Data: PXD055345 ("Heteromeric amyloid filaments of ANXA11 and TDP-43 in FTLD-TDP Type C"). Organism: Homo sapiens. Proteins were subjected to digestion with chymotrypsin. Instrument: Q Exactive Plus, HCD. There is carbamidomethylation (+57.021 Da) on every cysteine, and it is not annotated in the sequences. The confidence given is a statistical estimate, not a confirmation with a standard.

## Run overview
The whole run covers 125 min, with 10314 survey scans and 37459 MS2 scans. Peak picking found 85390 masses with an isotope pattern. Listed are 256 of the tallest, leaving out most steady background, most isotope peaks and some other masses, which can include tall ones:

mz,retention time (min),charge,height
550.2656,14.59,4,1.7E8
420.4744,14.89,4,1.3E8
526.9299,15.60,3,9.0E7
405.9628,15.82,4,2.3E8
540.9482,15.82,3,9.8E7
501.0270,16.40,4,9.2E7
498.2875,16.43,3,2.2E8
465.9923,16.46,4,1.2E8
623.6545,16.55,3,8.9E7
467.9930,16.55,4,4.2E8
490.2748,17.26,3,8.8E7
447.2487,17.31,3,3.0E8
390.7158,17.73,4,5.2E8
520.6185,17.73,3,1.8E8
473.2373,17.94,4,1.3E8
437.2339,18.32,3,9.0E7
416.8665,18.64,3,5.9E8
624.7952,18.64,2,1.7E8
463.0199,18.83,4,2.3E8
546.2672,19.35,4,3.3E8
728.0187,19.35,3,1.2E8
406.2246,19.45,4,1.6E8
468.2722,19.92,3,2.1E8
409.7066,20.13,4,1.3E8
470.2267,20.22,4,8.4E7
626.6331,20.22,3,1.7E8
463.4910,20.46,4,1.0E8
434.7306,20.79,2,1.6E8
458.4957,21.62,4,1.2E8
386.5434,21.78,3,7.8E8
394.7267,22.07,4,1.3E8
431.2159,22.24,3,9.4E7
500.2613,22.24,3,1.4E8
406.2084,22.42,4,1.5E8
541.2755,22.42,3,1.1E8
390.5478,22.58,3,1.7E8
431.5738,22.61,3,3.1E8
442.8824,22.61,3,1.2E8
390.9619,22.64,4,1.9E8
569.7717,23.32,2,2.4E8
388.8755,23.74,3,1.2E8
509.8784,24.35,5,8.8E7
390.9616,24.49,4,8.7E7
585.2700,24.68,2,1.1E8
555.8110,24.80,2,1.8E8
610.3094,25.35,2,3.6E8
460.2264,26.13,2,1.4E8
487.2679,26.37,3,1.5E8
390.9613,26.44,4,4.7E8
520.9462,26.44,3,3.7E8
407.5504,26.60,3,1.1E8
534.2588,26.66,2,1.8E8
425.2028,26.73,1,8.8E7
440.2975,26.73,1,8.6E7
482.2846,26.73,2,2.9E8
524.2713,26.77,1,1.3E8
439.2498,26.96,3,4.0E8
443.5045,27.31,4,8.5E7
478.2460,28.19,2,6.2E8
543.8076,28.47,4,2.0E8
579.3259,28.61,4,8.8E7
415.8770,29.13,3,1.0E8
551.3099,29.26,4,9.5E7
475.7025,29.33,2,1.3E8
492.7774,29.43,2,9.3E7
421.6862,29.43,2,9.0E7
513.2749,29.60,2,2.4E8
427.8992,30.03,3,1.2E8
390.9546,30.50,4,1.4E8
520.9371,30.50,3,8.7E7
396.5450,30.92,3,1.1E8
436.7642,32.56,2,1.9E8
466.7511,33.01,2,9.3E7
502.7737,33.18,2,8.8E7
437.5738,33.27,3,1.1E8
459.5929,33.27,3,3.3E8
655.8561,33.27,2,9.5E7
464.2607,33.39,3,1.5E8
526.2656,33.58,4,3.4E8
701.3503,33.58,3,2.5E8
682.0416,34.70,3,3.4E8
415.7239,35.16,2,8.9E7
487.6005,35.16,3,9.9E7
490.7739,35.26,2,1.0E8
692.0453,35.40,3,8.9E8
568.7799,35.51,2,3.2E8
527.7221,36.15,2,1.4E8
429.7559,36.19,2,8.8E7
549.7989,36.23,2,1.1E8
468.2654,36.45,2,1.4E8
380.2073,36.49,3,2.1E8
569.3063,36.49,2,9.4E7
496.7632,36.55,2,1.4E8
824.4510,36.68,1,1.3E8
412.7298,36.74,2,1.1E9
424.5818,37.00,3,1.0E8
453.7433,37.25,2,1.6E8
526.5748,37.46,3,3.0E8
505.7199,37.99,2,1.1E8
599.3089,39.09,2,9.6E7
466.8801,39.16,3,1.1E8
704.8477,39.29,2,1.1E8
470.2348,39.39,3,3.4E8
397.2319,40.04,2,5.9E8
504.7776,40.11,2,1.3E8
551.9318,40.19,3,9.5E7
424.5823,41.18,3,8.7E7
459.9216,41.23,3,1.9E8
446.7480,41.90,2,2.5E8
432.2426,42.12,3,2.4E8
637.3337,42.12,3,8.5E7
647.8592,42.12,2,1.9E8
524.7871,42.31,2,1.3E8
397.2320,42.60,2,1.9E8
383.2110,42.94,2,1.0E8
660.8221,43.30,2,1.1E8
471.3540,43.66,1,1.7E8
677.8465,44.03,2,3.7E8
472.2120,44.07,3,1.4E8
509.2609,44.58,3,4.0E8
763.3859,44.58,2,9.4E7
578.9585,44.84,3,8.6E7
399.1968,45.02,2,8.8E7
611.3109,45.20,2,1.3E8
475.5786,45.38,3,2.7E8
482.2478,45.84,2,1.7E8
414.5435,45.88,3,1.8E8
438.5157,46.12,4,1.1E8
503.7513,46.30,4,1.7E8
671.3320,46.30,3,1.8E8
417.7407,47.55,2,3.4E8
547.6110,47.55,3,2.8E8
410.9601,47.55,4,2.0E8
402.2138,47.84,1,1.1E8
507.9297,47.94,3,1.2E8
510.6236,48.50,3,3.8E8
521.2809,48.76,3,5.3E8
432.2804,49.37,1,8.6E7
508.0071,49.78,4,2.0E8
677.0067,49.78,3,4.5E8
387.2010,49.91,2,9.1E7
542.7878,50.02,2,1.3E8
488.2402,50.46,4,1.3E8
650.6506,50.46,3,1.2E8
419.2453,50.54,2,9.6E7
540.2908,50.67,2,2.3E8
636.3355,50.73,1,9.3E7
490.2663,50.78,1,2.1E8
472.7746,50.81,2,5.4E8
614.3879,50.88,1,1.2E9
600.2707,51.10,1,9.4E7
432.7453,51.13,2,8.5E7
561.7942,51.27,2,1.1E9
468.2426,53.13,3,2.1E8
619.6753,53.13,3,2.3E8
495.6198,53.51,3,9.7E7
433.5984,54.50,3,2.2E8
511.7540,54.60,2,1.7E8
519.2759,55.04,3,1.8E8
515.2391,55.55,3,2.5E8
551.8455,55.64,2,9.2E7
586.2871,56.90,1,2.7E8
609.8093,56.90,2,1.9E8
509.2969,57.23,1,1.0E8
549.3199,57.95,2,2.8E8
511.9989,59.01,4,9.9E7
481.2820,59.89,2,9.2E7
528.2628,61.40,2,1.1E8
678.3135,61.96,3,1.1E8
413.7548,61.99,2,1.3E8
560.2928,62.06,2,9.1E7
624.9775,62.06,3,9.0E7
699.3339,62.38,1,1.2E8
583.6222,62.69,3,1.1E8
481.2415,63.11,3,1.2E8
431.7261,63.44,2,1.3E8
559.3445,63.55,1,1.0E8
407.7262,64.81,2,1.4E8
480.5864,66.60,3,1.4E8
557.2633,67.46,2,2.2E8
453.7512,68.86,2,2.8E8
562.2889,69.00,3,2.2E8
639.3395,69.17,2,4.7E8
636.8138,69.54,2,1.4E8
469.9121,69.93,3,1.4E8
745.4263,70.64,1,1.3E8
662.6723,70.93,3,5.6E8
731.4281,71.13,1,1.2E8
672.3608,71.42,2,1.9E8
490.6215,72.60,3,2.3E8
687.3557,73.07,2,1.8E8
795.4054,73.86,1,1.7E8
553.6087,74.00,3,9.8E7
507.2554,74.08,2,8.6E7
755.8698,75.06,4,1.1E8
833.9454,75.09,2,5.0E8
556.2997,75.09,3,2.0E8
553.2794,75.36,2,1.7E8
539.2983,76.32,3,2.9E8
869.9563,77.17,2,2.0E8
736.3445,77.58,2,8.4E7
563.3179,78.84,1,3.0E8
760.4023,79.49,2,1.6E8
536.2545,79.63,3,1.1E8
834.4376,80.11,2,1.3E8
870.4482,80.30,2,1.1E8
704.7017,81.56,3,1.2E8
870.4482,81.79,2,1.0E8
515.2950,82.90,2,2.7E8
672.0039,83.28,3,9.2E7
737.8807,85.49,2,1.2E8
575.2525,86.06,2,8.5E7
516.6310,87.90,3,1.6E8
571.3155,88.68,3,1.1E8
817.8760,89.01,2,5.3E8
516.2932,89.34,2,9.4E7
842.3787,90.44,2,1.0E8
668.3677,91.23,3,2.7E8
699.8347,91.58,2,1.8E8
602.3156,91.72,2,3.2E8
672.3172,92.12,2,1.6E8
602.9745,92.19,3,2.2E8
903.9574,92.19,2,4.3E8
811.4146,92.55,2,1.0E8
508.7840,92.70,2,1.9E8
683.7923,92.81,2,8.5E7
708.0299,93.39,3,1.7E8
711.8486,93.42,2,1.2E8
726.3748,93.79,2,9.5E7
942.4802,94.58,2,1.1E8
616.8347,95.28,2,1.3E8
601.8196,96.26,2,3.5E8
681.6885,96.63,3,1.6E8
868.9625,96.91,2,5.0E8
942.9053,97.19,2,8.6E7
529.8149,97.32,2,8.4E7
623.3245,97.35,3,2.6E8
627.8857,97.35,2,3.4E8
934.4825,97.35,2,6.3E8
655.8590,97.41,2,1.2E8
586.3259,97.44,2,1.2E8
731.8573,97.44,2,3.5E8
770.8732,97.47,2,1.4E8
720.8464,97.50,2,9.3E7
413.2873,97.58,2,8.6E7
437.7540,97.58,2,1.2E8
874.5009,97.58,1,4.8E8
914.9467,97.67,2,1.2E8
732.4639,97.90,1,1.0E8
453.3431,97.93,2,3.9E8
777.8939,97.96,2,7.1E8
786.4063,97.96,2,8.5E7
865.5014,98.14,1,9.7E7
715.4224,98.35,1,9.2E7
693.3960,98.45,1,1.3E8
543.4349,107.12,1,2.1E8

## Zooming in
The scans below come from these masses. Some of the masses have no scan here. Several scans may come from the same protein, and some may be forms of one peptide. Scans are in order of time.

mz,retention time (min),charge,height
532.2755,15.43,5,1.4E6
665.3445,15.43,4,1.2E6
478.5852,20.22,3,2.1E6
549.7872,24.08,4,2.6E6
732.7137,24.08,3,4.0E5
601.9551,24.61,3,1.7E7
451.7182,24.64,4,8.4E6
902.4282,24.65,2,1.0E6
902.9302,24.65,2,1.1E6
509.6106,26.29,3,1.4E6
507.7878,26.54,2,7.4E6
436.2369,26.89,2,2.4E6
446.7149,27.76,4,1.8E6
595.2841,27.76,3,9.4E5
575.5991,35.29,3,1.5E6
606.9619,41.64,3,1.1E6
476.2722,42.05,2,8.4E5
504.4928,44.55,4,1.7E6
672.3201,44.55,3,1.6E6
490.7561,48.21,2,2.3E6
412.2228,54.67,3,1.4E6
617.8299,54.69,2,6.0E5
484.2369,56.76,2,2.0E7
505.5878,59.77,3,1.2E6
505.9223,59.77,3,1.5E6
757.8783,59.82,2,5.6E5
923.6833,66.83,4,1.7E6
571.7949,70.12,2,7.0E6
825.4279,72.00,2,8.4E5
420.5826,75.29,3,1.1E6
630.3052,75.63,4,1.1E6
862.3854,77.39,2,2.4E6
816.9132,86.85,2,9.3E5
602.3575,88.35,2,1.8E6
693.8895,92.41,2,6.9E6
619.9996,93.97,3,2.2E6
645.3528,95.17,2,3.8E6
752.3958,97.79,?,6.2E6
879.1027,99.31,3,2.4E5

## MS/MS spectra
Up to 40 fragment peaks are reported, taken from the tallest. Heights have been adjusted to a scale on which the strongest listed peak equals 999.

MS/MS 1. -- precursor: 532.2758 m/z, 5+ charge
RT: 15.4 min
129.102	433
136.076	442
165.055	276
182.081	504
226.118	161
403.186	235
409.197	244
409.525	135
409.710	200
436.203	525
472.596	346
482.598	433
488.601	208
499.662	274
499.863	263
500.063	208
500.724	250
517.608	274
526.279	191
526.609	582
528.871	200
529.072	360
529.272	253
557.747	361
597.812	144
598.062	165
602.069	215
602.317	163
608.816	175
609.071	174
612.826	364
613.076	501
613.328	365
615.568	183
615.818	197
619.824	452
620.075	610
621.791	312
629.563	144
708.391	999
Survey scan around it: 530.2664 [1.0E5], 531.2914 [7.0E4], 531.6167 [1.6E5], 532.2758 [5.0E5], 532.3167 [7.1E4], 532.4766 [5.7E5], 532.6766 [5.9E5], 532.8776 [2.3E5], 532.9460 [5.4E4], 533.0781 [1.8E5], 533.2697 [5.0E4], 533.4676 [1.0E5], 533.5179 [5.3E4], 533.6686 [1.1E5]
Assignments: y1 182.081; y12++ 708.391; y12+++ 472.596; b7++ 436.203; b8++ 500.724; b9++ 557.747; b10++ 621.791; p-NH3^5 528.871; Y immonium 136.076; p-NH3^5 isotope 529.072; p-NH3^5 2nd isotope 529.272
Call: ARRNEEDENKPQEKRPRAVTAY
Confidence: 0.60
Other possibilities: something else (0.40)
From: Uncharacterized protein KIAA0513 (KIAA0513, O60268), if the peptide is right

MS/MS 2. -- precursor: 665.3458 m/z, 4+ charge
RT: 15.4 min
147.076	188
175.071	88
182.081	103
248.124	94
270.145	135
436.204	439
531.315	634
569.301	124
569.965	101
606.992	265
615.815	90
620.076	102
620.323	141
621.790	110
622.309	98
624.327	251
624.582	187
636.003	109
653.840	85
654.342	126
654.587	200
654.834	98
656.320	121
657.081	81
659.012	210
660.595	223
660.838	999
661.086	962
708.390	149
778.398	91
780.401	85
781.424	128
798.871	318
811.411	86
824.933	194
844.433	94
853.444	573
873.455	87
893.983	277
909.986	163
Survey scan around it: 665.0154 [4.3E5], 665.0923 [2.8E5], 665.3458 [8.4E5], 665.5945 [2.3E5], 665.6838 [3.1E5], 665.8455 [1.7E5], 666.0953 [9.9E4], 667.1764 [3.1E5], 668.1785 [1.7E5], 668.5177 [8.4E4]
Assignments: y1 182.081; y9++ 531.315; y12++ 708.390; y15++ 893.983; b7++ 436.204; b10++ 621.790; b13++ 798.871; p-H2O++++ 660.595; p-NH3++++ 660.838; p-NH3++++ isotope 661.086
Call: ARRNEEDENKPQEKRPRAVTAY at M+1
Confidence: 0.60
Other possibilities: something else (0.40)
From: Uncharacterized protein KIAA0513 (KIAA0513, O60268), if the peptide is right

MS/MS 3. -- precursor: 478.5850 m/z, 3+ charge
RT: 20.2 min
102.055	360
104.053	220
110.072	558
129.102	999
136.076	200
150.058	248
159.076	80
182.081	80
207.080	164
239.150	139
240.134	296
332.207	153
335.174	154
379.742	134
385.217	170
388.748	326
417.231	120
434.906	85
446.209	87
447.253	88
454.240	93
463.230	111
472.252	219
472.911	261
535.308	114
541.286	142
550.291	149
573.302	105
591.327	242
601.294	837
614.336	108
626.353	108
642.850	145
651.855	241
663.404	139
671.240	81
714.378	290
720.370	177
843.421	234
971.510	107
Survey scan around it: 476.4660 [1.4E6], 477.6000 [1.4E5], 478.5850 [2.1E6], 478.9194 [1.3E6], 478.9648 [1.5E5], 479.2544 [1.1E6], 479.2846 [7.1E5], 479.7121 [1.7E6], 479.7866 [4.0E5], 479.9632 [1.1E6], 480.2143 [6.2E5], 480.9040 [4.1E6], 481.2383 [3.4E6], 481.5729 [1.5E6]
Assignments: y1 150.058; y2 207.080; y3 335.174; y4 463.230; y5 591.327; y6 720.370; y7++ 417.231; b3 385.217; b4 472.252; b5 601.294; b6 714.378; b7 843.421; b8 971.510; b9++ 550.291; b10++ 614.336; b11++ 642.850; y4-NH3 446.209; b2-NH3 239.150; b4-H2O 454.240; b9-H2O++ 541.286; a5 573.302; p-NH3+++ 472.911; E immonium 102.055; M immonium 104.053
Call: RVESELEKQKGM
Confidence: 0.99
From: IQ motif and SEC7 domain-containing protein 2 (IQSEC2, Q5JU85)

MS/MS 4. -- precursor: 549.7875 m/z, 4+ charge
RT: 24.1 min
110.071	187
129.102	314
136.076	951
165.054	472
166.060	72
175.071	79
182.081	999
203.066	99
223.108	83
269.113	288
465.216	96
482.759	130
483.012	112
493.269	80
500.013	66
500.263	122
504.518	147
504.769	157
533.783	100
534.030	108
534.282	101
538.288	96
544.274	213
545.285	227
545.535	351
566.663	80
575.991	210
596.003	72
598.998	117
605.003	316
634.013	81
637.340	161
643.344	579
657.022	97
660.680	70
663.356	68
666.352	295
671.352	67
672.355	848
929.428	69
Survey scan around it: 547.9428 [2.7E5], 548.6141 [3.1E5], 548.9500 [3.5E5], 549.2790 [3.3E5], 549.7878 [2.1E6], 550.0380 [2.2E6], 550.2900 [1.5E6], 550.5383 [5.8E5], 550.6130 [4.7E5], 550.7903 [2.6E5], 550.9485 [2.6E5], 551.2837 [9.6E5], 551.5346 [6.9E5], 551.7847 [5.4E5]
Assignments: y1 182.081; y2 269.113; b5 671.352; b7 929.428; b7++ 465.216; b14+++ 575.991; b15+++ 605.003; b16+++ 643.344; b17+++ 672.355; p-H2O++++ 545.285; p-NH3++++ 545.535; internal-SD-CO 175.071; internal-SD 203.066; Y immonium 136.076
Call: RKQEEEEIKRSKALSDSY
Confidence: 0.90
From: IQ motif and SEC7 domain-containing protein 2 (IQSEC2, Q5JU85)

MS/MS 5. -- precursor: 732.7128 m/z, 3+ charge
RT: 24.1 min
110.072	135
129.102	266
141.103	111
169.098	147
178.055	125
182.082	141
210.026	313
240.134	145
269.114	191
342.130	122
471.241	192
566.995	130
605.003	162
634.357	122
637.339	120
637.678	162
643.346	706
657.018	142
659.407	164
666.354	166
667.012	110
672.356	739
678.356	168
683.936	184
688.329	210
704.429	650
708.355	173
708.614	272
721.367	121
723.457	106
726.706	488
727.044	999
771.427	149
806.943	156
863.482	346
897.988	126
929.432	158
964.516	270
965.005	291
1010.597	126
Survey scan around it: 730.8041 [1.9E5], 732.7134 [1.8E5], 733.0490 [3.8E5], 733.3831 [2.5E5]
The same neutral mass as scan 4, at another charge and at about the same time. Recurring here: scan 4's b7, y1 and y2.
Assignments: y1 182.082; y2 269.114; y11++ 634.357; b7 929.432; b12++ 771.427; b13++ 806.943; b14++ 863.482; b16++ 964.516; b15-H2O++ 897.988; p-H2O+++ 726.706; p-NH3+++ 727.044
Call: RKQEEEEIKRSKALSDSY
Confidence: 0.90
From: IQ motif and SEC7 domain-containing protein 2 (IQSEC2, Q5JU85)

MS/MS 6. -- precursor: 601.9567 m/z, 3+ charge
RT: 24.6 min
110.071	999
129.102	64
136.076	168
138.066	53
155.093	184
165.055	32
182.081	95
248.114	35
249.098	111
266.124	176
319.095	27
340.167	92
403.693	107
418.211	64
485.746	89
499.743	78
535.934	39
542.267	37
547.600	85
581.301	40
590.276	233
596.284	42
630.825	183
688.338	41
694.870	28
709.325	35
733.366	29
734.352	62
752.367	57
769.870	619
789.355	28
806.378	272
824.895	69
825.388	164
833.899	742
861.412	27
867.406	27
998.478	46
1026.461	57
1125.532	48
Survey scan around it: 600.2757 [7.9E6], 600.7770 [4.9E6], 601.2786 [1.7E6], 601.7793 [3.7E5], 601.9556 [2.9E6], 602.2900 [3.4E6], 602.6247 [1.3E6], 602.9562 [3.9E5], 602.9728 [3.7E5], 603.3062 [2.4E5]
Assignments: y1 182.081; y6 709.325; y7 806.378; y7++ 403.693; y9 1026.461; y10 1125.532; y13++ 734.352; y14++ 769.870; y15++ 833.899; b2 266.124; b6++ 340.167; b8++ 418.211; b9 998.478; b9++ 499.743; y7-NH3 789.355; y15-H2O++ 824.895; y15-NH3++ 825.388; b2-H2O 248.114; b2-NH3 249.098; p-NH3+++ 596.284; H immonium 110.071; Y immonium 136.076
Call: HQAARDVGYPNREGAY
Confidence: 0.99
From: IQ motif and SEC7 domain-containing protein 2 (IQSEC2, Q5JU85)

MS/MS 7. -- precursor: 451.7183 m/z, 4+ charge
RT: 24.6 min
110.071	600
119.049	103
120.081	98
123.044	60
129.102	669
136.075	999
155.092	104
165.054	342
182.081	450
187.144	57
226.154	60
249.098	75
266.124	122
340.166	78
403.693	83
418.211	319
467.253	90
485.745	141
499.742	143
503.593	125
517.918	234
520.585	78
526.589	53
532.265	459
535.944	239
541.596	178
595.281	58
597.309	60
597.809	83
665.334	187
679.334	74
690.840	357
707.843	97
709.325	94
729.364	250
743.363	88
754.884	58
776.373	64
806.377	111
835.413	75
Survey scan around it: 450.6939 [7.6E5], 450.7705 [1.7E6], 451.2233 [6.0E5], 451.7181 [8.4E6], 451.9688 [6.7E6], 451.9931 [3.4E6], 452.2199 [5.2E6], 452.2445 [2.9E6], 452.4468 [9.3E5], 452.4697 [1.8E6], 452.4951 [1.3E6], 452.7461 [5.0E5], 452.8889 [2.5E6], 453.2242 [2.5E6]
Same neutral mass as scan 6, at another charge and at about the same time. Recurring here: that scan's b2, b6++, b8++, b9++, y1, y6, y7 and y7++.
Assignments: y1 182.081; y5 595.281; y6 709.325; y7 806.377; y7++ 403.693; b2 266.124; b6++ 340.166; b8 835.413; b8++ 418.211; b9++ 499.742; b14++ 776.373; b14+++ 517.918; b15+++ 541.596; b2-NH3 249.098; H immonium 110.071; Y immonium 136.075
Call: HQAARDVGYPNREGAY
Confidence: 0.99
From: IQ motif and SEC7 domain-containing protein 2 (IQSEC2, Q5JU85)

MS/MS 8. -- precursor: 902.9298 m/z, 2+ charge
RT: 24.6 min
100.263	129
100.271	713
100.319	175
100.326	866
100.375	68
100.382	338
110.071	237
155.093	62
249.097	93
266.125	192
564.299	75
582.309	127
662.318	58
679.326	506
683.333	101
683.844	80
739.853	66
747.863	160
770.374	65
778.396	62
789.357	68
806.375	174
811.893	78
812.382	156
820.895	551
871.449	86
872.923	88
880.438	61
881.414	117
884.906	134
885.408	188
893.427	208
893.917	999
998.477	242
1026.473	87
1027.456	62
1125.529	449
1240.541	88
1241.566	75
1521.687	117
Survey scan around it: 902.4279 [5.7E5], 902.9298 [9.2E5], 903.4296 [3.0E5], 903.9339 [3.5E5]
Assignments: y7 806.375; y9 1026.473; y10 1125.529; b2 266.125; b5 564.299; b6 679.326; b7 778.396; b9 998.477; b13++ 747.863; b15++ 811.893; y7-NH3 789.357; b2-NH3 249.097; p-H2O++ 893.427; p-NH3++ 893.917; H immonium 110.071
Call: HQAARDVGYPNREGAY at M+1
Confidence: 0.99
From: IQ motif and SEC7 domain-containing protein 2 (IQSEC2, Q5JU85)

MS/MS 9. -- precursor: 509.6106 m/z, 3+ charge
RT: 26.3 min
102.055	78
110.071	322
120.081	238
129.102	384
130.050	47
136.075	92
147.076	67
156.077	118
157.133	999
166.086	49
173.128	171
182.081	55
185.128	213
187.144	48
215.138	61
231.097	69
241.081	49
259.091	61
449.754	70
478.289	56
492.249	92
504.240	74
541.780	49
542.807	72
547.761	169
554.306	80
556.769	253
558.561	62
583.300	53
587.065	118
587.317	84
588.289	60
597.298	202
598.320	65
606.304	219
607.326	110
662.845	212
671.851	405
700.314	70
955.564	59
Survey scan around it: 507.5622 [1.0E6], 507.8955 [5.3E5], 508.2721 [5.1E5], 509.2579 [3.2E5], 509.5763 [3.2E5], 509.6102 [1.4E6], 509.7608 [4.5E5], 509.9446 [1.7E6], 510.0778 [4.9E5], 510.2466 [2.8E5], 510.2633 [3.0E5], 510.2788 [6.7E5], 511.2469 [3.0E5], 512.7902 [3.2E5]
Assignments: y8 955.564; y8++ 478.289; y9++ 542.807; y10++ 607.326; y11++ 671.851; b2 185.128; y10-H2O++ 598.320; y11-H2O++ 662.845; a2 157.133; internal-ET 231.097; internal-EE-H2O 241.081; internal-EE 259.091; E immonium 102.055; H immonium 110.071
Call: AIEEETTTRHKVL
Confidence: 0.90
From: Serine/threonine-protein kinase TBK1 (TBK1, Q9UHD2)

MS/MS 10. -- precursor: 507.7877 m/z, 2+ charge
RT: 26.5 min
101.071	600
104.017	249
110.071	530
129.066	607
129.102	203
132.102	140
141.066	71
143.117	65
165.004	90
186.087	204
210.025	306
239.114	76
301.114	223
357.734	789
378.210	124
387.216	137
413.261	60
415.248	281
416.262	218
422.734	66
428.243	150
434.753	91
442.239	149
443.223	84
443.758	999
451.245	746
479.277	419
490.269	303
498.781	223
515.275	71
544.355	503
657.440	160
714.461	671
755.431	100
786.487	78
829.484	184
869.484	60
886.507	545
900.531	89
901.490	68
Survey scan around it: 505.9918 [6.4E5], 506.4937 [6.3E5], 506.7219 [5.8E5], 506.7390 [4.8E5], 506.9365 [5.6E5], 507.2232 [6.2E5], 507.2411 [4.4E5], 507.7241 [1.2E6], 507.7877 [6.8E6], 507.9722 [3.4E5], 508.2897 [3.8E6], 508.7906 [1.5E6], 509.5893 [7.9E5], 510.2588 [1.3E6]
Assignments: y1 132.102; y4 416.262; y5 544.355; y6 657.440; y7 714.461; y7++ 357.734; y8 829.484; y8++ 415.248; y9 886.507; y9++ 443.758; y10++ 479.277; b2 129.066; b3 186.087; b4 301.114; b8++ 378.210; b10++ 442.239; y9-NH3 869.484; y9-H2O++ 434.753; a2 101.071; p-H2O++ 498.781; internal-KRGA 413.261
Call: GAGDGLKRGAL
Confidence: 0.99
From: IQ motif and SEC7 domain-containing protein 2 (IQSEC2, Q5JU85)

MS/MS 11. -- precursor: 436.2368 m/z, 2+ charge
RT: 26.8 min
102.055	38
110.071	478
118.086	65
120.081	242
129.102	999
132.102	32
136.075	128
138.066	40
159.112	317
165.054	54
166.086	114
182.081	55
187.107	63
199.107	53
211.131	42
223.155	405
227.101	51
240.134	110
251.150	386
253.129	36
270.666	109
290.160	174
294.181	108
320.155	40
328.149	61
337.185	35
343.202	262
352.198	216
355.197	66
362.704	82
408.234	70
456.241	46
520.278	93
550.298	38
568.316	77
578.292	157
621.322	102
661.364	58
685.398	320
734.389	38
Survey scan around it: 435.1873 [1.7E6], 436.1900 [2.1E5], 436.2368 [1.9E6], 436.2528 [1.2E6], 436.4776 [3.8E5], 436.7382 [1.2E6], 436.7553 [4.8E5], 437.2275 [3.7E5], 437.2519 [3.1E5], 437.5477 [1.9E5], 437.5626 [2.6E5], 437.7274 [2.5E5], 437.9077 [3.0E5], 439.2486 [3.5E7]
Assignments: y1 166.086; y2 294.181; y4 520.278; y5 621.322; b2 251.150; b3 352.198; b5 578.292; a2 223.155; a5 550.298; internal-TPE 328.149; internal-PEK-H2O 337.185; internal-PEK 355.197; internal-TPEK 456.241; E immonium 102.055; H immonium 110.071; F immonium 120.081
Call: HITPEKF
Confidence: 0.98
From: Phosphatidylinositol-3-phosphatase SAC1 (SACM1L, Q9NTJ5)

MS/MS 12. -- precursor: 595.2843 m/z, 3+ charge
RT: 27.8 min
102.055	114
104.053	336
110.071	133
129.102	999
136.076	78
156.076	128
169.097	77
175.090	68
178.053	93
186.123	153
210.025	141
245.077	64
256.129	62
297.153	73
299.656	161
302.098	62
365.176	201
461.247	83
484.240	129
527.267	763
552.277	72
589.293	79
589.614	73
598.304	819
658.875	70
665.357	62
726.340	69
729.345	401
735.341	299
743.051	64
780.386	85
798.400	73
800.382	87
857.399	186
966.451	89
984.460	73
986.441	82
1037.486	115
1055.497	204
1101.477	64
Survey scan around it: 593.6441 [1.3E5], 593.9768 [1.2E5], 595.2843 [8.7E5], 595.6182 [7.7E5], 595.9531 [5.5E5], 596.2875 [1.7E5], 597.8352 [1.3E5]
Assignments: y1 156.076; y5 527.267; y6 598.304; y6++ 299.656; y7 729.345; y7++ 365.176; y8 800.382; y9 857.399; y10 986.441; y11 1101.477; y15++ 735.341; b8 798.400; b10 984.460; b11 1055.497; y15-H2O++ 726.340; b3-H2O 297.153; b6-H2O 552.277; b7-H2O 665.357; b8-H2O 780.386; b10-H2O 966.451; b11-H2O 1037.486; a1 102.055; p-NH3+++ 589.614; internal-PA 169.097; internal-GK 186.123; internal-DE 245.077; internal-PAS 256.129; internal-DEG 302.098; internal-PASLD 484.240; M immonium 104.053; H immonium 110.071
Call: EGKPASLDEGAMAGARSH
Confidence: 0.99
From: IQ motif and SEC7 domain-containing protein 2 (IQSEC2, Q5JU85)

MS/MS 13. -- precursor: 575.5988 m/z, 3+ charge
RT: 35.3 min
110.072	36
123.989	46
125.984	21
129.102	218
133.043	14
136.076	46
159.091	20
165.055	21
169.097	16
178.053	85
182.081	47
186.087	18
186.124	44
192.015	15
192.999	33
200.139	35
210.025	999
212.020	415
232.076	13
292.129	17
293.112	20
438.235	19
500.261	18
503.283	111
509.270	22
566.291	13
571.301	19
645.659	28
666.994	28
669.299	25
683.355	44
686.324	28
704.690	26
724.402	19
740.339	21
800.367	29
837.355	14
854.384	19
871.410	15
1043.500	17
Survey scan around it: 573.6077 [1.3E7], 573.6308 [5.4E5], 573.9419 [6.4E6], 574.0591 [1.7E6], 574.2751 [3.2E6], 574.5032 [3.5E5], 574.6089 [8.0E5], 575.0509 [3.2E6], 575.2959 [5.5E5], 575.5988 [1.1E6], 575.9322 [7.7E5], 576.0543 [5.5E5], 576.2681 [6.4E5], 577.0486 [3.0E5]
Assignments: y1 182.081; y3 438.235; y4 509.270; y5 669.299; y6 740.339; y7 854.384; b4 500.261; b5 571.301; b6 686.324; b7 800.367; b8 871.410; y2-H2O 292.129; y2-NH3 293.112; y7-NH3 837.355; C(cam) immonium 133.043; Y immonium 136.076; W immonium 159.091
Call: KNAWADNANACAKQY
Confidence: 0.90
From: Phosphatidylinositol-3-phosphatase SAC1 (SACM1L, Q9NTJ5)

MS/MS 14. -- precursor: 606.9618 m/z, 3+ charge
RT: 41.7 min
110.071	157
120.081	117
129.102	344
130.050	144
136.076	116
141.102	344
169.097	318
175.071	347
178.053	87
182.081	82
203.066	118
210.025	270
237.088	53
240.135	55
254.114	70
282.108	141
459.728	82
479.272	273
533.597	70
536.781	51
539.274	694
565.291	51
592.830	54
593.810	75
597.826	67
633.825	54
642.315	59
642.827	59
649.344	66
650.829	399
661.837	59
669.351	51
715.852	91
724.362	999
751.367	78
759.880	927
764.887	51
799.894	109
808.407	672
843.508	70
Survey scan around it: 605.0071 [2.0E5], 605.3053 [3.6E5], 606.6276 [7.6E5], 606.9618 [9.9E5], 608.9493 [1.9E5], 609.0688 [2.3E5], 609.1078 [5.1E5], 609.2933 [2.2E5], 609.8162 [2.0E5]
Assignments: y1 182.081; y7++ 479.272; y8++ 536.781; y9++ 593.810; y10++ 650.829; y11++ 724.362; y12++ 759.880; y13++ 808.407; y13+++ 539.274; b2 203.066; y10-NH3++ 642.315; y11-NH3++ 715.852; y12-NH3++ 751.367; y13-NH3++ 799.894; b3-H2O 282.108; a2 175.071; internal-PA-CO 141.102; internal-PA 169.097; H immonium 110.071; F immonium 120.081; Y immonium 136.076
Call: DSPAFNNDVVQRRHY at M+1
Confidence: 0.99
From: IQ motif and SEC7 domain-containing protein 2 (IQSEC2, Q5JU85)

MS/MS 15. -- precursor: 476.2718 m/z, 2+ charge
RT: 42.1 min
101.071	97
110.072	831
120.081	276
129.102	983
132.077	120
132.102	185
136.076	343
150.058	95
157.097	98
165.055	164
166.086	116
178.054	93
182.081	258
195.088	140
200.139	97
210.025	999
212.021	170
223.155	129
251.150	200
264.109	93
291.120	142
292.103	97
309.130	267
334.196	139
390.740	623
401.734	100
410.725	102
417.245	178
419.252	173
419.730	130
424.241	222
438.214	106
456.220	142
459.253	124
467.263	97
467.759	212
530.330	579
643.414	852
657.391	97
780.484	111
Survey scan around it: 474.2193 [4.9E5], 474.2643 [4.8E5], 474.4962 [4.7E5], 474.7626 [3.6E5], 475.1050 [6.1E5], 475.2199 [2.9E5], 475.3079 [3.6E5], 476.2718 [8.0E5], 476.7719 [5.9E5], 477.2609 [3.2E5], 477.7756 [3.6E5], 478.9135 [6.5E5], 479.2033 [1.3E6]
Assignments: y1 132.102; y3 417.245; y4 530.330; y5 643.414; y6++ 390.740; y7++ 419.252; b3 309.130; b7++ 410.725; b3-H2O 291.120; b3-NH3 292.103; p-H2O++ 467.263; p-NH3++ 467.759; internal-GH 195.088; internal-HL-CO 223.155; internal-HL 251.150; H immonium 110.072
Call: NGHLLREL
Confidence: 0.99
From: Phosphatidylinositol-3-phosphatase SAC1 (SACM1L, Q9NTJ5)

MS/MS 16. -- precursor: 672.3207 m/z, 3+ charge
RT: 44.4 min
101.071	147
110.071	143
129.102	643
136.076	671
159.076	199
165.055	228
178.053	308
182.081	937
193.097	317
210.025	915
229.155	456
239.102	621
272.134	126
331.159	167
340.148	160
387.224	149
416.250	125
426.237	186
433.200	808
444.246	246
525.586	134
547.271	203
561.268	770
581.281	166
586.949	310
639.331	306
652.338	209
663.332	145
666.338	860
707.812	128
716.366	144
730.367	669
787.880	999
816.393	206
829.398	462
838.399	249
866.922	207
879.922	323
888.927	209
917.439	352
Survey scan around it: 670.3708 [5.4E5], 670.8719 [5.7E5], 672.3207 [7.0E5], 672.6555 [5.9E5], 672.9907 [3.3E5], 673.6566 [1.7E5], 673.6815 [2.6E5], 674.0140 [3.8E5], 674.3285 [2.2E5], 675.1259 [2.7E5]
Assignments: y1 182.081; y2 239.102; y3 340.148; b2 272.134; b9++ 561.268; b11++ 666.338; b12++ 730.367; b13++ 787.880; b14++ 838.399; b15++ 888.927; b16++ 917.439; b14-H2O++ 829.398; b15-H2O++ 879.922; internal-AS 159.076; Q immonium 101.071; Y immonium 136.076
Call: RDKERDASYPLQDTTGY
Confidence: 0.99
From: IQ motif and SEC7 domain-containing protein 2 (IQSEC2, Q5JU85)

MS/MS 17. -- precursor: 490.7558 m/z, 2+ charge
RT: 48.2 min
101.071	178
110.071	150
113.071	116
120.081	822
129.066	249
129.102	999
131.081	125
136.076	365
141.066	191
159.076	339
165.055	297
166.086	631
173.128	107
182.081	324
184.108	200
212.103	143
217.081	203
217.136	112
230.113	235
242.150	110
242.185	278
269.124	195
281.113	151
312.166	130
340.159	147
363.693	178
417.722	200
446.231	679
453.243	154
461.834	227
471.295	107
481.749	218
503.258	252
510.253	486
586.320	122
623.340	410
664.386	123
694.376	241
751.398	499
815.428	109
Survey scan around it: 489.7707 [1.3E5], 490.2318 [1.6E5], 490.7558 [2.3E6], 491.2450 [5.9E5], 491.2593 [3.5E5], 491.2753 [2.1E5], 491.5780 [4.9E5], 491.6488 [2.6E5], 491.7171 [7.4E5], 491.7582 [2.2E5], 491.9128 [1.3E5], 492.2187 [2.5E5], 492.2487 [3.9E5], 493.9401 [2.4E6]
Assignments: y1 166.086; y2 281.113; y4 510.253; y5 623.340; y6 694.376; y7 751.398; b2 129.066; b3 230.113; b9 815.428; y8-H2O++ 417.722; y9-H2O++ 446.231; b3-H2O 212.103; b4-H2O 269.124; b5-H2O 340.159; b6-H2O 453.243; a2 101.071; p-H2O++ 481.749; internal-GT-CO 131.081; internal-GT-H2O 141.066; internal-GT 159.076; internal-TD 217.081; internal-GAL 242.150; internal-LK 242.185; F immonium 120.081
Call: AGTGALKTDF
Confidence: 0.99
From: Phosphatidylinositol-3-phosphatase SAC1 (SACM1L, Q9NTJ5)

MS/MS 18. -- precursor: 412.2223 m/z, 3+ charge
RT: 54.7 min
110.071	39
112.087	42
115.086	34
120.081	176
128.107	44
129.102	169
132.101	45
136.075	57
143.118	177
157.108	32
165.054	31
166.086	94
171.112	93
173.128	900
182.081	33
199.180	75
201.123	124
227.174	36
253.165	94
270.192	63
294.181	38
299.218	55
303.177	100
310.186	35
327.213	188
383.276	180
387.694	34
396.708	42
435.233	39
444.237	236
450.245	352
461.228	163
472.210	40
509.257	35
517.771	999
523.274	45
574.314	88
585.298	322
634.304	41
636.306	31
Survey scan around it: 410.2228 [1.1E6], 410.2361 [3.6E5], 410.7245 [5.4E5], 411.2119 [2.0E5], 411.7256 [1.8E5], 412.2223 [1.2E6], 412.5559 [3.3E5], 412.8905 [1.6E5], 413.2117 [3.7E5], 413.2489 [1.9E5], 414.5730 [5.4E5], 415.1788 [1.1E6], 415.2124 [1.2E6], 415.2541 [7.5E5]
Assignments: y1 166.086; y3 450.245; y5 636.306; y6++ 396.708; y7++ 461.228; y8++ 517.771; y9++ 574.314; b2 201.123; y8-NH3++ 509.257; a2 173.128; internal-LL-CO 199.180; internal-LL 227.174; internal-ERAD 472.210; R-NH3 immonium 112.087; F immonium 120.081
Call: SLLERADQRF
Confidence: 0.99
From: Phosphatidylinositol-3-phosphatase SAC1 (SACM1L, Q9NTJ5)

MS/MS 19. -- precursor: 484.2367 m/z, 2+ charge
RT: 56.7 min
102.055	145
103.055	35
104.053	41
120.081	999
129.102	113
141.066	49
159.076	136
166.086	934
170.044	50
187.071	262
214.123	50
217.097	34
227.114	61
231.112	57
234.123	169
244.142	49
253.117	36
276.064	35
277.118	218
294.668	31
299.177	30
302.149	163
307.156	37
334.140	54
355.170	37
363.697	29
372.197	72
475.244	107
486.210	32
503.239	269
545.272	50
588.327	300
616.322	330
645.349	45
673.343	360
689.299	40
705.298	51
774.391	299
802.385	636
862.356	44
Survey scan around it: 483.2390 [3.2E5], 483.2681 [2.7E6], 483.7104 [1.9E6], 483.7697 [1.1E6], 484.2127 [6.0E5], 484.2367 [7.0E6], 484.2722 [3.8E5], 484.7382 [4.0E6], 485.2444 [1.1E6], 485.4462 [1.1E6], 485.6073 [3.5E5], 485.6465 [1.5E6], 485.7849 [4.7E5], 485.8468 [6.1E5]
Assignments: y1 166.086; b2 244.142; b3 372.197; b4 503.239; b5 616.322; b6 673.343; b7 802.385; y2-H2O 277.118; y3-H2O 334.140; b2-NH3 227.114; b3-NH3 355.170; b4-NH3 486.210; a4 475.244; a5 588.327; a6 645.349; a7 774.391; internal-GE-CO 159.076; internal-GE 187.071; E immonium 102.055; M immonium 104.053; F immonium 120.081
Call: SRQMIGEF
Confidence: 0.99
From: IQ motif and SEC7 domain-containing protein 2 (IQSEC2, Q5JU85) (or a close relative)

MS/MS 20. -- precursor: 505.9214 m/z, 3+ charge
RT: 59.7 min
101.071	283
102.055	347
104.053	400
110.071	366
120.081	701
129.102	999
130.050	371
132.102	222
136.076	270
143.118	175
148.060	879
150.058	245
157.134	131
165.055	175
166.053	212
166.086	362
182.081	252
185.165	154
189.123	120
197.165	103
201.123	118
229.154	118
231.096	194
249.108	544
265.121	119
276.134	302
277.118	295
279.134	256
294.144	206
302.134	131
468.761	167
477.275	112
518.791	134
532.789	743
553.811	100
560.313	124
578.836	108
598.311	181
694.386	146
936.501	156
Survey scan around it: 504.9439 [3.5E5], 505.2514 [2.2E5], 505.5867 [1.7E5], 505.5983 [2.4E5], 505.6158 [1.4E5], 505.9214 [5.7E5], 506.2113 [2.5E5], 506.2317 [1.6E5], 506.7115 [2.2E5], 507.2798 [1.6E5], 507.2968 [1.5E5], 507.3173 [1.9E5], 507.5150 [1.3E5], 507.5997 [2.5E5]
Assignments: y1 148.060; y2 249.108; b6 694.386; b8++ 468.761; b9++ 532.789; b10++ 598.311; y1-H2O 130.050; y2-H2O 231.096; y3-H2O 302.134; Q immonium 101.071; E immonium 102.055; M immonium 104.053; H immonium 110.071
Call: KLLSDHIEQMATE at M+1
Confidence: 0.99
From: Uncharacterized protein KIAA0513 (KIAA0513, O60268)

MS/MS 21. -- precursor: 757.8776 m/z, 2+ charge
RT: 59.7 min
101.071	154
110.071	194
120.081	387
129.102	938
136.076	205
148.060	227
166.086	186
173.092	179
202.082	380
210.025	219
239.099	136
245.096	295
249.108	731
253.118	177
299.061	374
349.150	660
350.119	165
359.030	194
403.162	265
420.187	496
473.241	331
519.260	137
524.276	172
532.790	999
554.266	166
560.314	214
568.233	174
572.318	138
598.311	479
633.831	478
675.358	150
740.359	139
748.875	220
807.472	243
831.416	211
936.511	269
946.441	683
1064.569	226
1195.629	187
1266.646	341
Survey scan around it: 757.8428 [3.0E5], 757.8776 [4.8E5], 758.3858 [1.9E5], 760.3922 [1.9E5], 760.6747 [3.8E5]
Assignments: y1 148.060; y2 249.108; b7 807.472; b8 936.511; b9 1064.569; b9++ 532.790; b10 1195.629; b10++ 598.311; b11 1266.646; b11++ 633.831; b9-NH3++ 524.276; b12-H2O++ 675.358; p-H2O++ 748.875; Q immonium 101.071; H immonium 110.071
Call: KLLSDHIEQMATE
Confidence: 0.99
From: Uncharacterized protein KIAA0513 (KIAA0513, O60268)

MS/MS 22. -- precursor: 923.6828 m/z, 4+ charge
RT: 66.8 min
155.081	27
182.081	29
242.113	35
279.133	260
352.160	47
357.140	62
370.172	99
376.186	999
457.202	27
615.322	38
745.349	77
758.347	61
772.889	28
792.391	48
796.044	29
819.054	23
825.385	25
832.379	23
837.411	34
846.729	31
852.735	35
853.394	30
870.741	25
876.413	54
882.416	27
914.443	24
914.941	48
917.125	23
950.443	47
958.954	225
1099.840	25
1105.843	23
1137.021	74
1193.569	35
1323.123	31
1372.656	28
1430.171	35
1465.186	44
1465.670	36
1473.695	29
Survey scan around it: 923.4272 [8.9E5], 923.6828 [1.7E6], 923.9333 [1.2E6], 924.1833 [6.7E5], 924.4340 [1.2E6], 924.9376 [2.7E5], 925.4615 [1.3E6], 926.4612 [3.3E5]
Assignments: y1 182.081; y2 279.133; y3 376.186; y7 745.349; y8 832.379; b5 615.322; b14++ 772.889; b15++ 837.411; b18++ 958.954; b22++ 1137.021; b22+++ 758.347; b23++ 1193.569; b23+++ 796.044; b26++ 1323.123; b26+++ 882.416; b27++ 1372.656; b28++ 1430.171; b29++ 1473.695; b33+++ 1105.843; b18-NH3++ 950.443; internal-PG 155.081; internal-PGS 242.113; internal-PGSD 357.140; internal-PGSQ 370.172
Call: QRKSDGENSRTVSVEGDAPGSDLSTAVDSPGSQPPY at M+1
Confidence: 0.90
From: IQ motif and SEC7 domain-containing protein 2 (IQSEC2, Q5JU85)

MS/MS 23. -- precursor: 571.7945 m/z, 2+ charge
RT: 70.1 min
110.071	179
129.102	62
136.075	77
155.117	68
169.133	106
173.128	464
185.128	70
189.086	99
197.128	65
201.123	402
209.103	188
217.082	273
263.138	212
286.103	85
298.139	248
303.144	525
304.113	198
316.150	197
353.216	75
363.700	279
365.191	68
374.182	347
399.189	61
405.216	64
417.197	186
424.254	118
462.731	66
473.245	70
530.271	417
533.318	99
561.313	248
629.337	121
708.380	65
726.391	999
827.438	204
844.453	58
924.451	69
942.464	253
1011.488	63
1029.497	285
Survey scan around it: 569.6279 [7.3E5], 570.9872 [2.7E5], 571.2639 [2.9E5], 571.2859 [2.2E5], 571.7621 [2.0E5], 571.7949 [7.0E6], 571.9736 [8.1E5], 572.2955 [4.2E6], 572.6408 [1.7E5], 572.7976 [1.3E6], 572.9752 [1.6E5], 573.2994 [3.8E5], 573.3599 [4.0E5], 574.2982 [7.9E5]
Assignments: y2 303.144; y3 374.182; y4 473.245; y5 530.271; y6 629.337; y7 726.391; y7++ 363.700; y8 827.438; y9 942.464; y10 1029.497; b2 201.123; b3 316.150; b4 417.197; y8-H2O++ 405.216; y9-H2O 924.451; y9-H2O++ 462.731; y10-H2O 1011.488; b3-H2O 298.139; b4-H2O 399.189; a2 173.128; internal-PV-CO 169.133; internal-DT-CO 189.086; internal-PV 197.128; internal-AH 209.103; internal-DT 217.082; internal-SDT-H2O 286.103; internal-SDT 304.113; internal-PVGV 353.216; internal-GVAH 365.191; internal-PVGVA 424.254; internal-PVGVAH 561.313; H immonium 110.071
Call: LSDTPVGVAHF
Confidence: 0.99
From: IQ motif and SEC7 domain-containing protein 2 (IQSEC2, Q5JU85)

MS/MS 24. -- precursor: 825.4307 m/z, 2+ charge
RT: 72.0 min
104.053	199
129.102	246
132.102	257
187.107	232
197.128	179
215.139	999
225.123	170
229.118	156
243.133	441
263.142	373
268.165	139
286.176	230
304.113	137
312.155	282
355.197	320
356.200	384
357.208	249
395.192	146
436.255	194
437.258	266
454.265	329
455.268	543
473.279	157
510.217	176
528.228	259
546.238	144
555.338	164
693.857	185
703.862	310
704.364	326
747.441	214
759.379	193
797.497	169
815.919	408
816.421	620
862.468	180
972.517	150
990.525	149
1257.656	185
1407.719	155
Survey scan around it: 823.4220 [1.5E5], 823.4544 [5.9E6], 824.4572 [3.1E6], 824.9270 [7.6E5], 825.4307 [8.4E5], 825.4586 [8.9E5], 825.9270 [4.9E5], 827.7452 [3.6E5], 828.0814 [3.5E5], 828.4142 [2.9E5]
Assignments: y1 132.102; y2 263.142; y6 747.441; y7 862.468; y8 990.525; y12++ 703.862; b2 243.133; b5 546.238; b11 1257.656; b12++ 693.857; b13++ 759.379; y8-H2O 972.517; b2-H2O 225.123; b3-H2O 312.155; b5-H2O 528.228; a2 215.139; p-H2O++ 815.919; internal-DL 229.118; internal-STD 304.113; M immonium 104.053; y12++ isotope 704.364; p-H2O++ isotope 816.421
Call: ELSTDLQDKKVEML at M+1
Confidence: 0.99
From: IQ motif and SEC7 domain-containing protein 2 (IQSEC2, Q5JU85)

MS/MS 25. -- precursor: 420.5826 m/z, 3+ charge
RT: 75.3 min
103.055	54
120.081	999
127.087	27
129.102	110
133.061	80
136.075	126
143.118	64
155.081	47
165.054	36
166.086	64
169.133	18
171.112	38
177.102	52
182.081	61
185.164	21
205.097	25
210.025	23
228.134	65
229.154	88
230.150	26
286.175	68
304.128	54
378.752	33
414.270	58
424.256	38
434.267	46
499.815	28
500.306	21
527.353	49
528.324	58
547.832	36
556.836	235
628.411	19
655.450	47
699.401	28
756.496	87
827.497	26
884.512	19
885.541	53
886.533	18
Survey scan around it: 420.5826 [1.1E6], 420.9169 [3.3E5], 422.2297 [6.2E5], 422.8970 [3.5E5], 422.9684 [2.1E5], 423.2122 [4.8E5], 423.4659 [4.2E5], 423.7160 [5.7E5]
Assignments: y2 229.154; y3 286.175; y4 414.270; y5 527.353; y6 655.450; y7 756.496; y7++ 378.752; y8 885.541; y9++ 499.815; y10++ 528.324; y11++ 556.836; b2 205.097; y8-H2O++ 434.267; y11-H2O++ 547.832; a2 177.102; internal-GP-CO 127.087; internal-GL-CO 143.118; internal-GP 155.081; internal-GL 171.112; internal-GGL 228.134; internal-TK 230.150; F immonium 120.081
Call: FGGLETKLKGPL
Confidence: 0.99
From: Uncharacterized protein KIAA0513 (KIAA0513, O60268)

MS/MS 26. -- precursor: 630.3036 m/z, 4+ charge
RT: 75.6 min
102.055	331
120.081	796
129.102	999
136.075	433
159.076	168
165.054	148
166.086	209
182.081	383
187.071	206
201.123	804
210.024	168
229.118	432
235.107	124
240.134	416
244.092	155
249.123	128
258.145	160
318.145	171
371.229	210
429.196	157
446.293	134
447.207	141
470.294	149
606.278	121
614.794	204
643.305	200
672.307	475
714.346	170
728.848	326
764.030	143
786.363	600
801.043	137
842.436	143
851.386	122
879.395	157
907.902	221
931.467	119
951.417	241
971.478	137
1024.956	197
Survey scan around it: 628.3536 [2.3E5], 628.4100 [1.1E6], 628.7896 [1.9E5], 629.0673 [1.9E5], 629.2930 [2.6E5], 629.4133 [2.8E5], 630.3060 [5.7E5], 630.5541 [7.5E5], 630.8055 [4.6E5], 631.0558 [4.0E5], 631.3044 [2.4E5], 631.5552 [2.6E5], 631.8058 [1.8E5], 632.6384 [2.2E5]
Assignments: y1 182.081; y5 643.305; y6 714.346; y7 842.436; y8 971.478; y10++ 614.794; y11++ 672.307; y12++ 728.848; y13++ 786.363; y15++ 879.395; y16++ 907.902; y17++ 951.417; y18++ 1024.956; y20+++ 764.030; b2 229.118; b4 470.294; y10-NH3++ 606.278; a2 201.123; internal-GE-CO 159.076; internal-GE 187.071; internal-FS 235.107; internal-EK-H2O 240.134; internal-DQ 244.092; internal-EK 258.145; internal-EKI 371.229; E immonium 102.055; F immonium 120.081; Y immonium 136.075
Call: VEKIFSGGEDLDQEEKAKFGEY
Confidence: 0.99
From: Uncharacterized protein KIAA0513 (KIAA0513, O60268)

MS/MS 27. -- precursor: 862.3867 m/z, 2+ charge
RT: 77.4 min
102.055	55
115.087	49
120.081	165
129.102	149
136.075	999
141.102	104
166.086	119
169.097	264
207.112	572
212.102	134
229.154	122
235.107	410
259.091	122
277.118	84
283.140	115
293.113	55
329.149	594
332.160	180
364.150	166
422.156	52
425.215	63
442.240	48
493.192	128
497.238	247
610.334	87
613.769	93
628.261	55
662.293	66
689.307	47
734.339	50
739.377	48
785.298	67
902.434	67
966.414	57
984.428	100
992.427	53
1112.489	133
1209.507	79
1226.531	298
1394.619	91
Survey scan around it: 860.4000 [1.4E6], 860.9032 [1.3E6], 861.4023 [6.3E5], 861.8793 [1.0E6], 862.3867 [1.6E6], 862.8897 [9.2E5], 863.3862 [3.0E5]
Assignments: y1 166.086; y2 329.149; y4 497.238; b2 235.107; b3 364.150; b4 493.192; b6 785.298; b8 984.428; b9 1112.489; b10 1226.531; b10++ 613.769; b11++ 662.293; b12 1394.619; b8-H2O 966.414; b10-NH3 1209.507; b12-NH3++ 689.307; a2 207.112; internal-PA-CO 141.102; internal-PA 169.097; internal-NP 212.102; internal-EE 259.091; internal-FE 277.118; internal-NPA 283.140; internal-EY 293.113; internal-PAY 332.160; internal-EEY 422.156; internal-KAQN 442.240; E immonium 102.055; F immonium 120.081; Y immonium 136.075
Call: SFEEYEKAQNPAYF at M+1
Confidence: 0.99
From: IQ motif and SEC7 domain-containing protein 2 (IQSEC2, Q5JU85)

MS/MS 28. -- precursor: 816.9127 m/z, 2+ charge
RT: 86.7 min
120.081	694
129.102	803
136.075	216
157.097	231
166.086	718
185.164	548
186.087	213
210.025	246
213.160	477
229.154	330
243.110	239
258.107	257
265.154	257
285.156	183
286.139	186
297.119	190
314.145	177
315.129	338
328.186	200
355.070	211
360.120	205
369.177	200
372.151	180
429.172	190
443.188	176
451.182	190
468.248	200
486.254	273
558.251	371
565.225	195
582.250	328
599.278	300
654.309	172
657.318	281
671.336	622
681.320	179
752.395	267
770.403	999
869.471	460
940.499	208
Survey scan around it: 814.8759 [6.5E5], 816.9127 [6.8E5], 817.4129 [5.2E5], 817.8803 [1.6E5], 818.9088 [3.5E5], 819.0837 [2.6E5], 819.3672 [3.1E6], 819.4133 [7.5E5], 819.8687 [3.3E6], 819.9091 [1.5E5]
Assignments: y1 166.086; y2 265.154; b2 213.160; b3 328.186; b5 486.254; b7 671.336; b8 770.403; b9 869.471; b5-H2O 468.248; b7-NH3 654.309; b8-H2O 752.395; a2 185.164; internal-GV-CO 129.102; internal-GV 157.097; internal-GQ 186.087; internal-NQ 243.110; internal-QE 258.107; internal-GQV 285.156; internal-EGV 286.139; internal-QEG-H2O 297.119; internal-ANQ 314.145; internal-QEG 315.129; internal-NQE 372.151; internal-NQEG 429.172; internal-ANQE 443.188; F immonium 120.081
Call: LVDSAGQVVANQEGVF
Confidence: 0.99
From: Phosphatidylinositol-3-phosphatase SAC1 (SACM1L, Q9NTJ5)

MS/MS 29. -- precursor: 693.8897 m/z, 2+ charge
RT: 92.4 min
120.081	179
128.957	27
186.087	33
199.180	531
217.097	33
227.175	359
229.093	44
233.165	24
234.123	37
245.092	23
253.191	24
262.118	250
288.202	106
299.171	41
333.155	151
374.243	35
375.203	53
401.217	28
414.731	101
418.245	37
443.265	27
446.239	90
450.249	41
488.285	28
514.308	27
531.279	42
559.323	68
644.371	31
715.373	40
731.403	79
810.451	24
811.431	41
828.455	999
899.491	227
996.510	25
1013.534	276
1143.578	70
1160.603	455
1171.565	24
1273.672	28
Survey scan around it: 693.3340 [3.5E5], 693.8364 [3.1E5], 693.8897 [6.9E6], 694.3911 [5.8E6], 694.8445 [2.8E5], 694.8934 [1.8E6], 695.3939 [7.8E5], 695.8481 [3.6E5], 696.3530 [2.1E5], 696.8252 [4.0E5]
Assignments: y2 288.202; y5 644.371; y6 731.403; y7 828.455; y7++ 414.731; y8 899.491; y8++ 450.249; y9 1013.534; y10 1160.603; b2 227.175; b3 374.243; b4 488.285; b5 559.323; y7-H2O 810.451; y7-NH3 811.431; y9-NH3 996.510; y10-NH3 1143.578; a2 199.180; internal-NA 186.087; internal-FN-CO 234.123; internal-FN 262.118; internal-FNA 333.155; internal-IFN 375.203; internal-IFNA 446.239; F immonium 120.081
Call: IIFNAPSLQDRL
Confidence: 0.99
From: IQ motif and SEC7 domain-containing protein 2 (IQSEC2, Q5JU85)

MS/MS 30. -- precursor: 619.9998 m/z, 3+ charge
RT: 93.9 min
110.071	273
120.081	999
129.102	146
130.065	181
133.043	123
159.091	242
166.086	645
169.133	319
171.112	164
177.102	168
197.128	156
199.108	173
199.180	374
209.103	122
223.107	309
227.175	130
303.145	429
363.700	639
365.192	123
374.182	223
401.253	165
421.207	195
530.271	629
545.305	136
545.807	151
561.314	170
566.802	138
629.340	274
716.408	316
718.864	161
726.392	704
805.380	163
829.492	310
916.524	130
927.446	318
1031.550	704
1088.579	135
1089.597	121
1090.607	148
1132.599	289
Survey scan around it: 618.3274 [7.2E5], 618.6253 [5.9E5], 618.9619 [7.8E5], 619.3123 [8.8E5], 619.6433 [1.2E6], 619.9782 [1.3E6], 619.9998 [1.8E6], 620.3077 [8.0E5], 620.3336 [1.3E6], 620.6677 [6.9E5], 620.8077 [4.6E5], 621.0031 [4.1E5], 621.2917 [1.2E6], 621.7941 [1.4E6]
Compared with scan 23, this peptide measures about 715.40 Da heavier. Recurring here: scan 23's y2, y3, y5, y6, y7 and y7++. Shifted by that mass: scan 23's b2 to 916.524 (b8 here), b3 to 1031.550 (b9 here), b4 to 1132.599 (b10 here).
Assignments: y1 166.086; y2 303.145; y3 374.182; y5 530.271; y6 629.340; y7 726.392; y7++ 363.700; b2 227.175; b6 716.408; b7 829.492; b8 916.524; b9 1031.550; b10 1132.599; b10++ 566.802; a2 199.180; internal-PV-CO 169.133; internal-VA 171.112; internal-PV 197.128; internal-TP 199.108; internal-AH 209.103; internal-GVAH 365.192; internal-PVGVAH 561.314; H immonium 110.071; F immonium 120.081
Call: LIERGFLSDTPVGVAHF
Confidence: 0.99
From: IQ motif and SEC7 domain-containing protein 2 (IQSEC2, Q5JU85)

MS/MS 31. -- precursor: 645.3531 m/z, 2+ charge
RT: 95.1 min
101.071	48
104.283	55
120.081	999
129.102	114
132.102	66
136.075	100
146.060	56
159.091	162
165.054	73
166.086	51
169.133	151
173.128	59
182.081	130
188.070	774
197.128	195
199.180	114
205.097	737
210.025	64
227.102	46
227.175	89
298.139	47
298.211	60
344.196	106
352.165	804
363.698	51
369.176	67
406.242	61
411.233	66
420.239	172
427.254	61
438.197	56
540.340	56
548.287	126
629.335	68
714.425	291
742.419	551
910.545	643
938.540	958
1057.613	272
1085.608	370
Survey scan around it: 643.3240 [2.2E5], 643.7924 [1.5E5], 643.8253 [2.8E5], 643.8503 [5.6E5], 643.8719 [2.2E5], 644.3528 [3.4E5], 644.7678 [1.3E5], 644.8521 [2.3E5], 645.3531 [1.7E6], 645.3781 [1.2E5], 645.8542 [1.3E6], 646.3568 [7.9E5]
Assignments: y1 205.097; y2 352.165; y4 548.287; b6 629.335; b7 742.419; b8++ 420.239; b9 938.540; b10 1085.608; b8-H2O++ 411.233; a7 714.425; a9 910.545; a10 1057.613; internal-PV-CO 169.133; internal-PV 197.128; internal-PVF 344.196; Q immonium 101.071; F immonium 120.081; W immonium 159.091
Call: VQTRGSIPVFW
Confidence: 0.98
From: Phosphatidylinositol-3-phosphatase SAC1 (SACM1L, Q9NTJ5)

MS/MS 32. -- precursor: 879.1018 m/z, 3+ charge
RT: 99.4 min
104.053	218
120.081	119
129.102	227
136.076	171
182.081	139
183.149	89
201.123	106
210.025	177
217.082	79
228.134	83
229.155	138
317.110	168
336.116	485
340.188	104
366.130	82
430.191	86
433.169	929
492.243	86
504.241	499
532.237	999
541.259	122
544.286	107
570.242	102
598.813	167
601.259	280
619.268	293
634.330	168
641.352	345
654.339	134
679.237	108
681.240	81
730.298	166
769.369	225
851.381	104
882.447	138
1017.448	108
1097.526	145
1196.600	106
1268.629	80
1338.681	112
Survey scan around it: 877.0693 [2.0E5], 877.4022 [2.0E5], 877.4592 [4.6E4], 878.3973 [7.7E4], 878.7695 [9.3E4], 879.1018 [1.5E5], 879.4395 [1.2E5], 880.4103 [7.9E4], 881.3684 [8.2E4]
Assignments: nothing assigned
Call: no confident match

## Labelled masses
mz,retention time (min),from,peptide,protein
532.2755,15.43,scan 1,ARRNEEDENKPQEKRPRAVTAY (uncertain),"KIAA0513, if the peptide is right"
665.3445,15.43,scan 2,ARRNEEDENKPQEKRPRAVTAY at M+1 (uncertain),"KIAA0513, if the peptide is right"
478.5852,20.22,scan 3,RVESELEKQKGM,IQSEC2
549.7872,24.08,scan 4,RKQEEEEIKRSKALSDSY,IQSEC2
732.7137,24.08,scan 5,RKQEEEEIKRSKALSDSY,IQSEC2
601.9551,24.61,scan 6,HQAARDVGYPNREGAY,IQSEC2
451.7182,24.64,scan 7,HQAARDVGYPNREGAY,IQSEC2
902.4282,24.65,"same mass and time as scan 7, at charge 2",HQAARDVGYPNREGAY,IQSEC2
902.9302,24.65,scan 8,HQAARDVGYPNREGAY at M+1,IQSEC2
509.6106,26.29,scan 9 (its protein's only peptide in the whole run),AIEEETTTRHKVL,TBK1 (rests on one peptide)
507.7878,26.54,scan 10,GAGDGLKRGAL,IQSEC2
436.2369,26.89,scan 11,HITPEKF,SACM1L
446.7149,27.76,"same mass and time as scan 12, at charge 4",EGKPASLDEGAMAGARSH,IQSEC2
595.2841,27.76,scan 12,EGKPASLDEGAMAGARSH,IQSEC2
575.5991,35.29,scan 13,KNAWADNANACAKQY,SACM1L
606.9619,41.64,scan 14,DSPAFNNDVVQRRHY at M+1,IQSEC2
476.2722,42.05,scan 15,NGHLLREL,SACM1L
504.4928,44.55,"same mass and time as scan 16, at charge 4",RDKERDASYPLQDTTGY,IQSEC2
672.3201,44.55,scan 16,RDKERDASYPLQDTTGY,IQSEC2
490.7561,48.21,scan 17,AGTGALKTDF,SACM1L
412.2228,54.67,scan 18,SLLERADQRF,SACM1L
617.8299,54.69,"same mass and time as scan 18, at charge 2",SLLERADQRF,SACM1L
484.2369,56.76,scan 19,SRQMIGEF,IQSEC2 (or a close relative)
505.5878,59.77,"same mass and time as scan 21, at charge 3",KLLSDHIEQMATE,KIAA0513
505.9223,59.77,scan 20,KLLSDHIEQMATE at M+1,KIAA0513
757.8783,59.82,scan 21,KLLSDHIEQMATE,KIAA0513
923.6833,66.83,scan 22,QRKSDGENSRTVSVEGDAPGSDLSTAVDSPGSQPPY at M+1,IQSEC2
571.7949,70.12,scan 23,LSDTPVGVAHF,IQSEC2
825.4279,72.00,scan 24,ELSTDLQDKKVEML at M+1,IQSEC2
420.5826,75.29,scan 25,FGGLETKLKGPL,KIAA0513
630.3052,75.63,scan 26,VEKIFSGGEDLDQEEKAKFGEY,KIAA0513
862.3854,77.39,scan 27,SFEEYEKAQNPAYF at M+1,IQSEC2
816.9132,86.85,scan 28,LVDSAGQVVANQEGVF,SACM1L
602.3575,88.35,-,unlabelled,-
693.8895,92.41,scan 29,IIFNAPSLQDRL,IQSEC2
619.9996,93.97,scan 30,LIERGFLSDTPVGVAHF,IQSEC2
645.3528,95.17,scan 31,VQTRGSIPVFW,SACM1L
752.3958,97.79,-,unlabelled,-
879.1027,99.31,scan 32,unlabelled,-

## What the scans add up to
- Scans 3, 4, 5, 6, 7, 8, 10, 12, 14, 16, 19, 22, 23, 24, 27, 29 and 30: 14 peptides of IQ motif and SEC7 domain-containing protein 2 (IQSEC2, Q5JU85). These scans cover residues 108-123, 131-147, 234-269, 306-337, 393-424, 743-757, 775-791, 799-806, 1059-1070, 1090-1101 and 1130-1140 of its 1488 residues. 1 of the peptides could also come from a close relative.
- Scans 11, 13, 15, 17, 18, 28 and 31: 7 peptides of Phosphatidylinositol-3-phosphatase SAC1 (SACM1L, Q9NTJ5). These scans cover residues 12-18, 157-166, 169-176, 254-264, 370-385 and 435-459 of its 587 residues.
- Scans 20, 21, 25 and 26: 3 peptides of Uncharacterized protein KIAA0513 (KIAA0513, O60268). These scans cover residues 103-124, 245-256 and 399-411 of its 411 residues. Scans 1 and 2 may belong here too.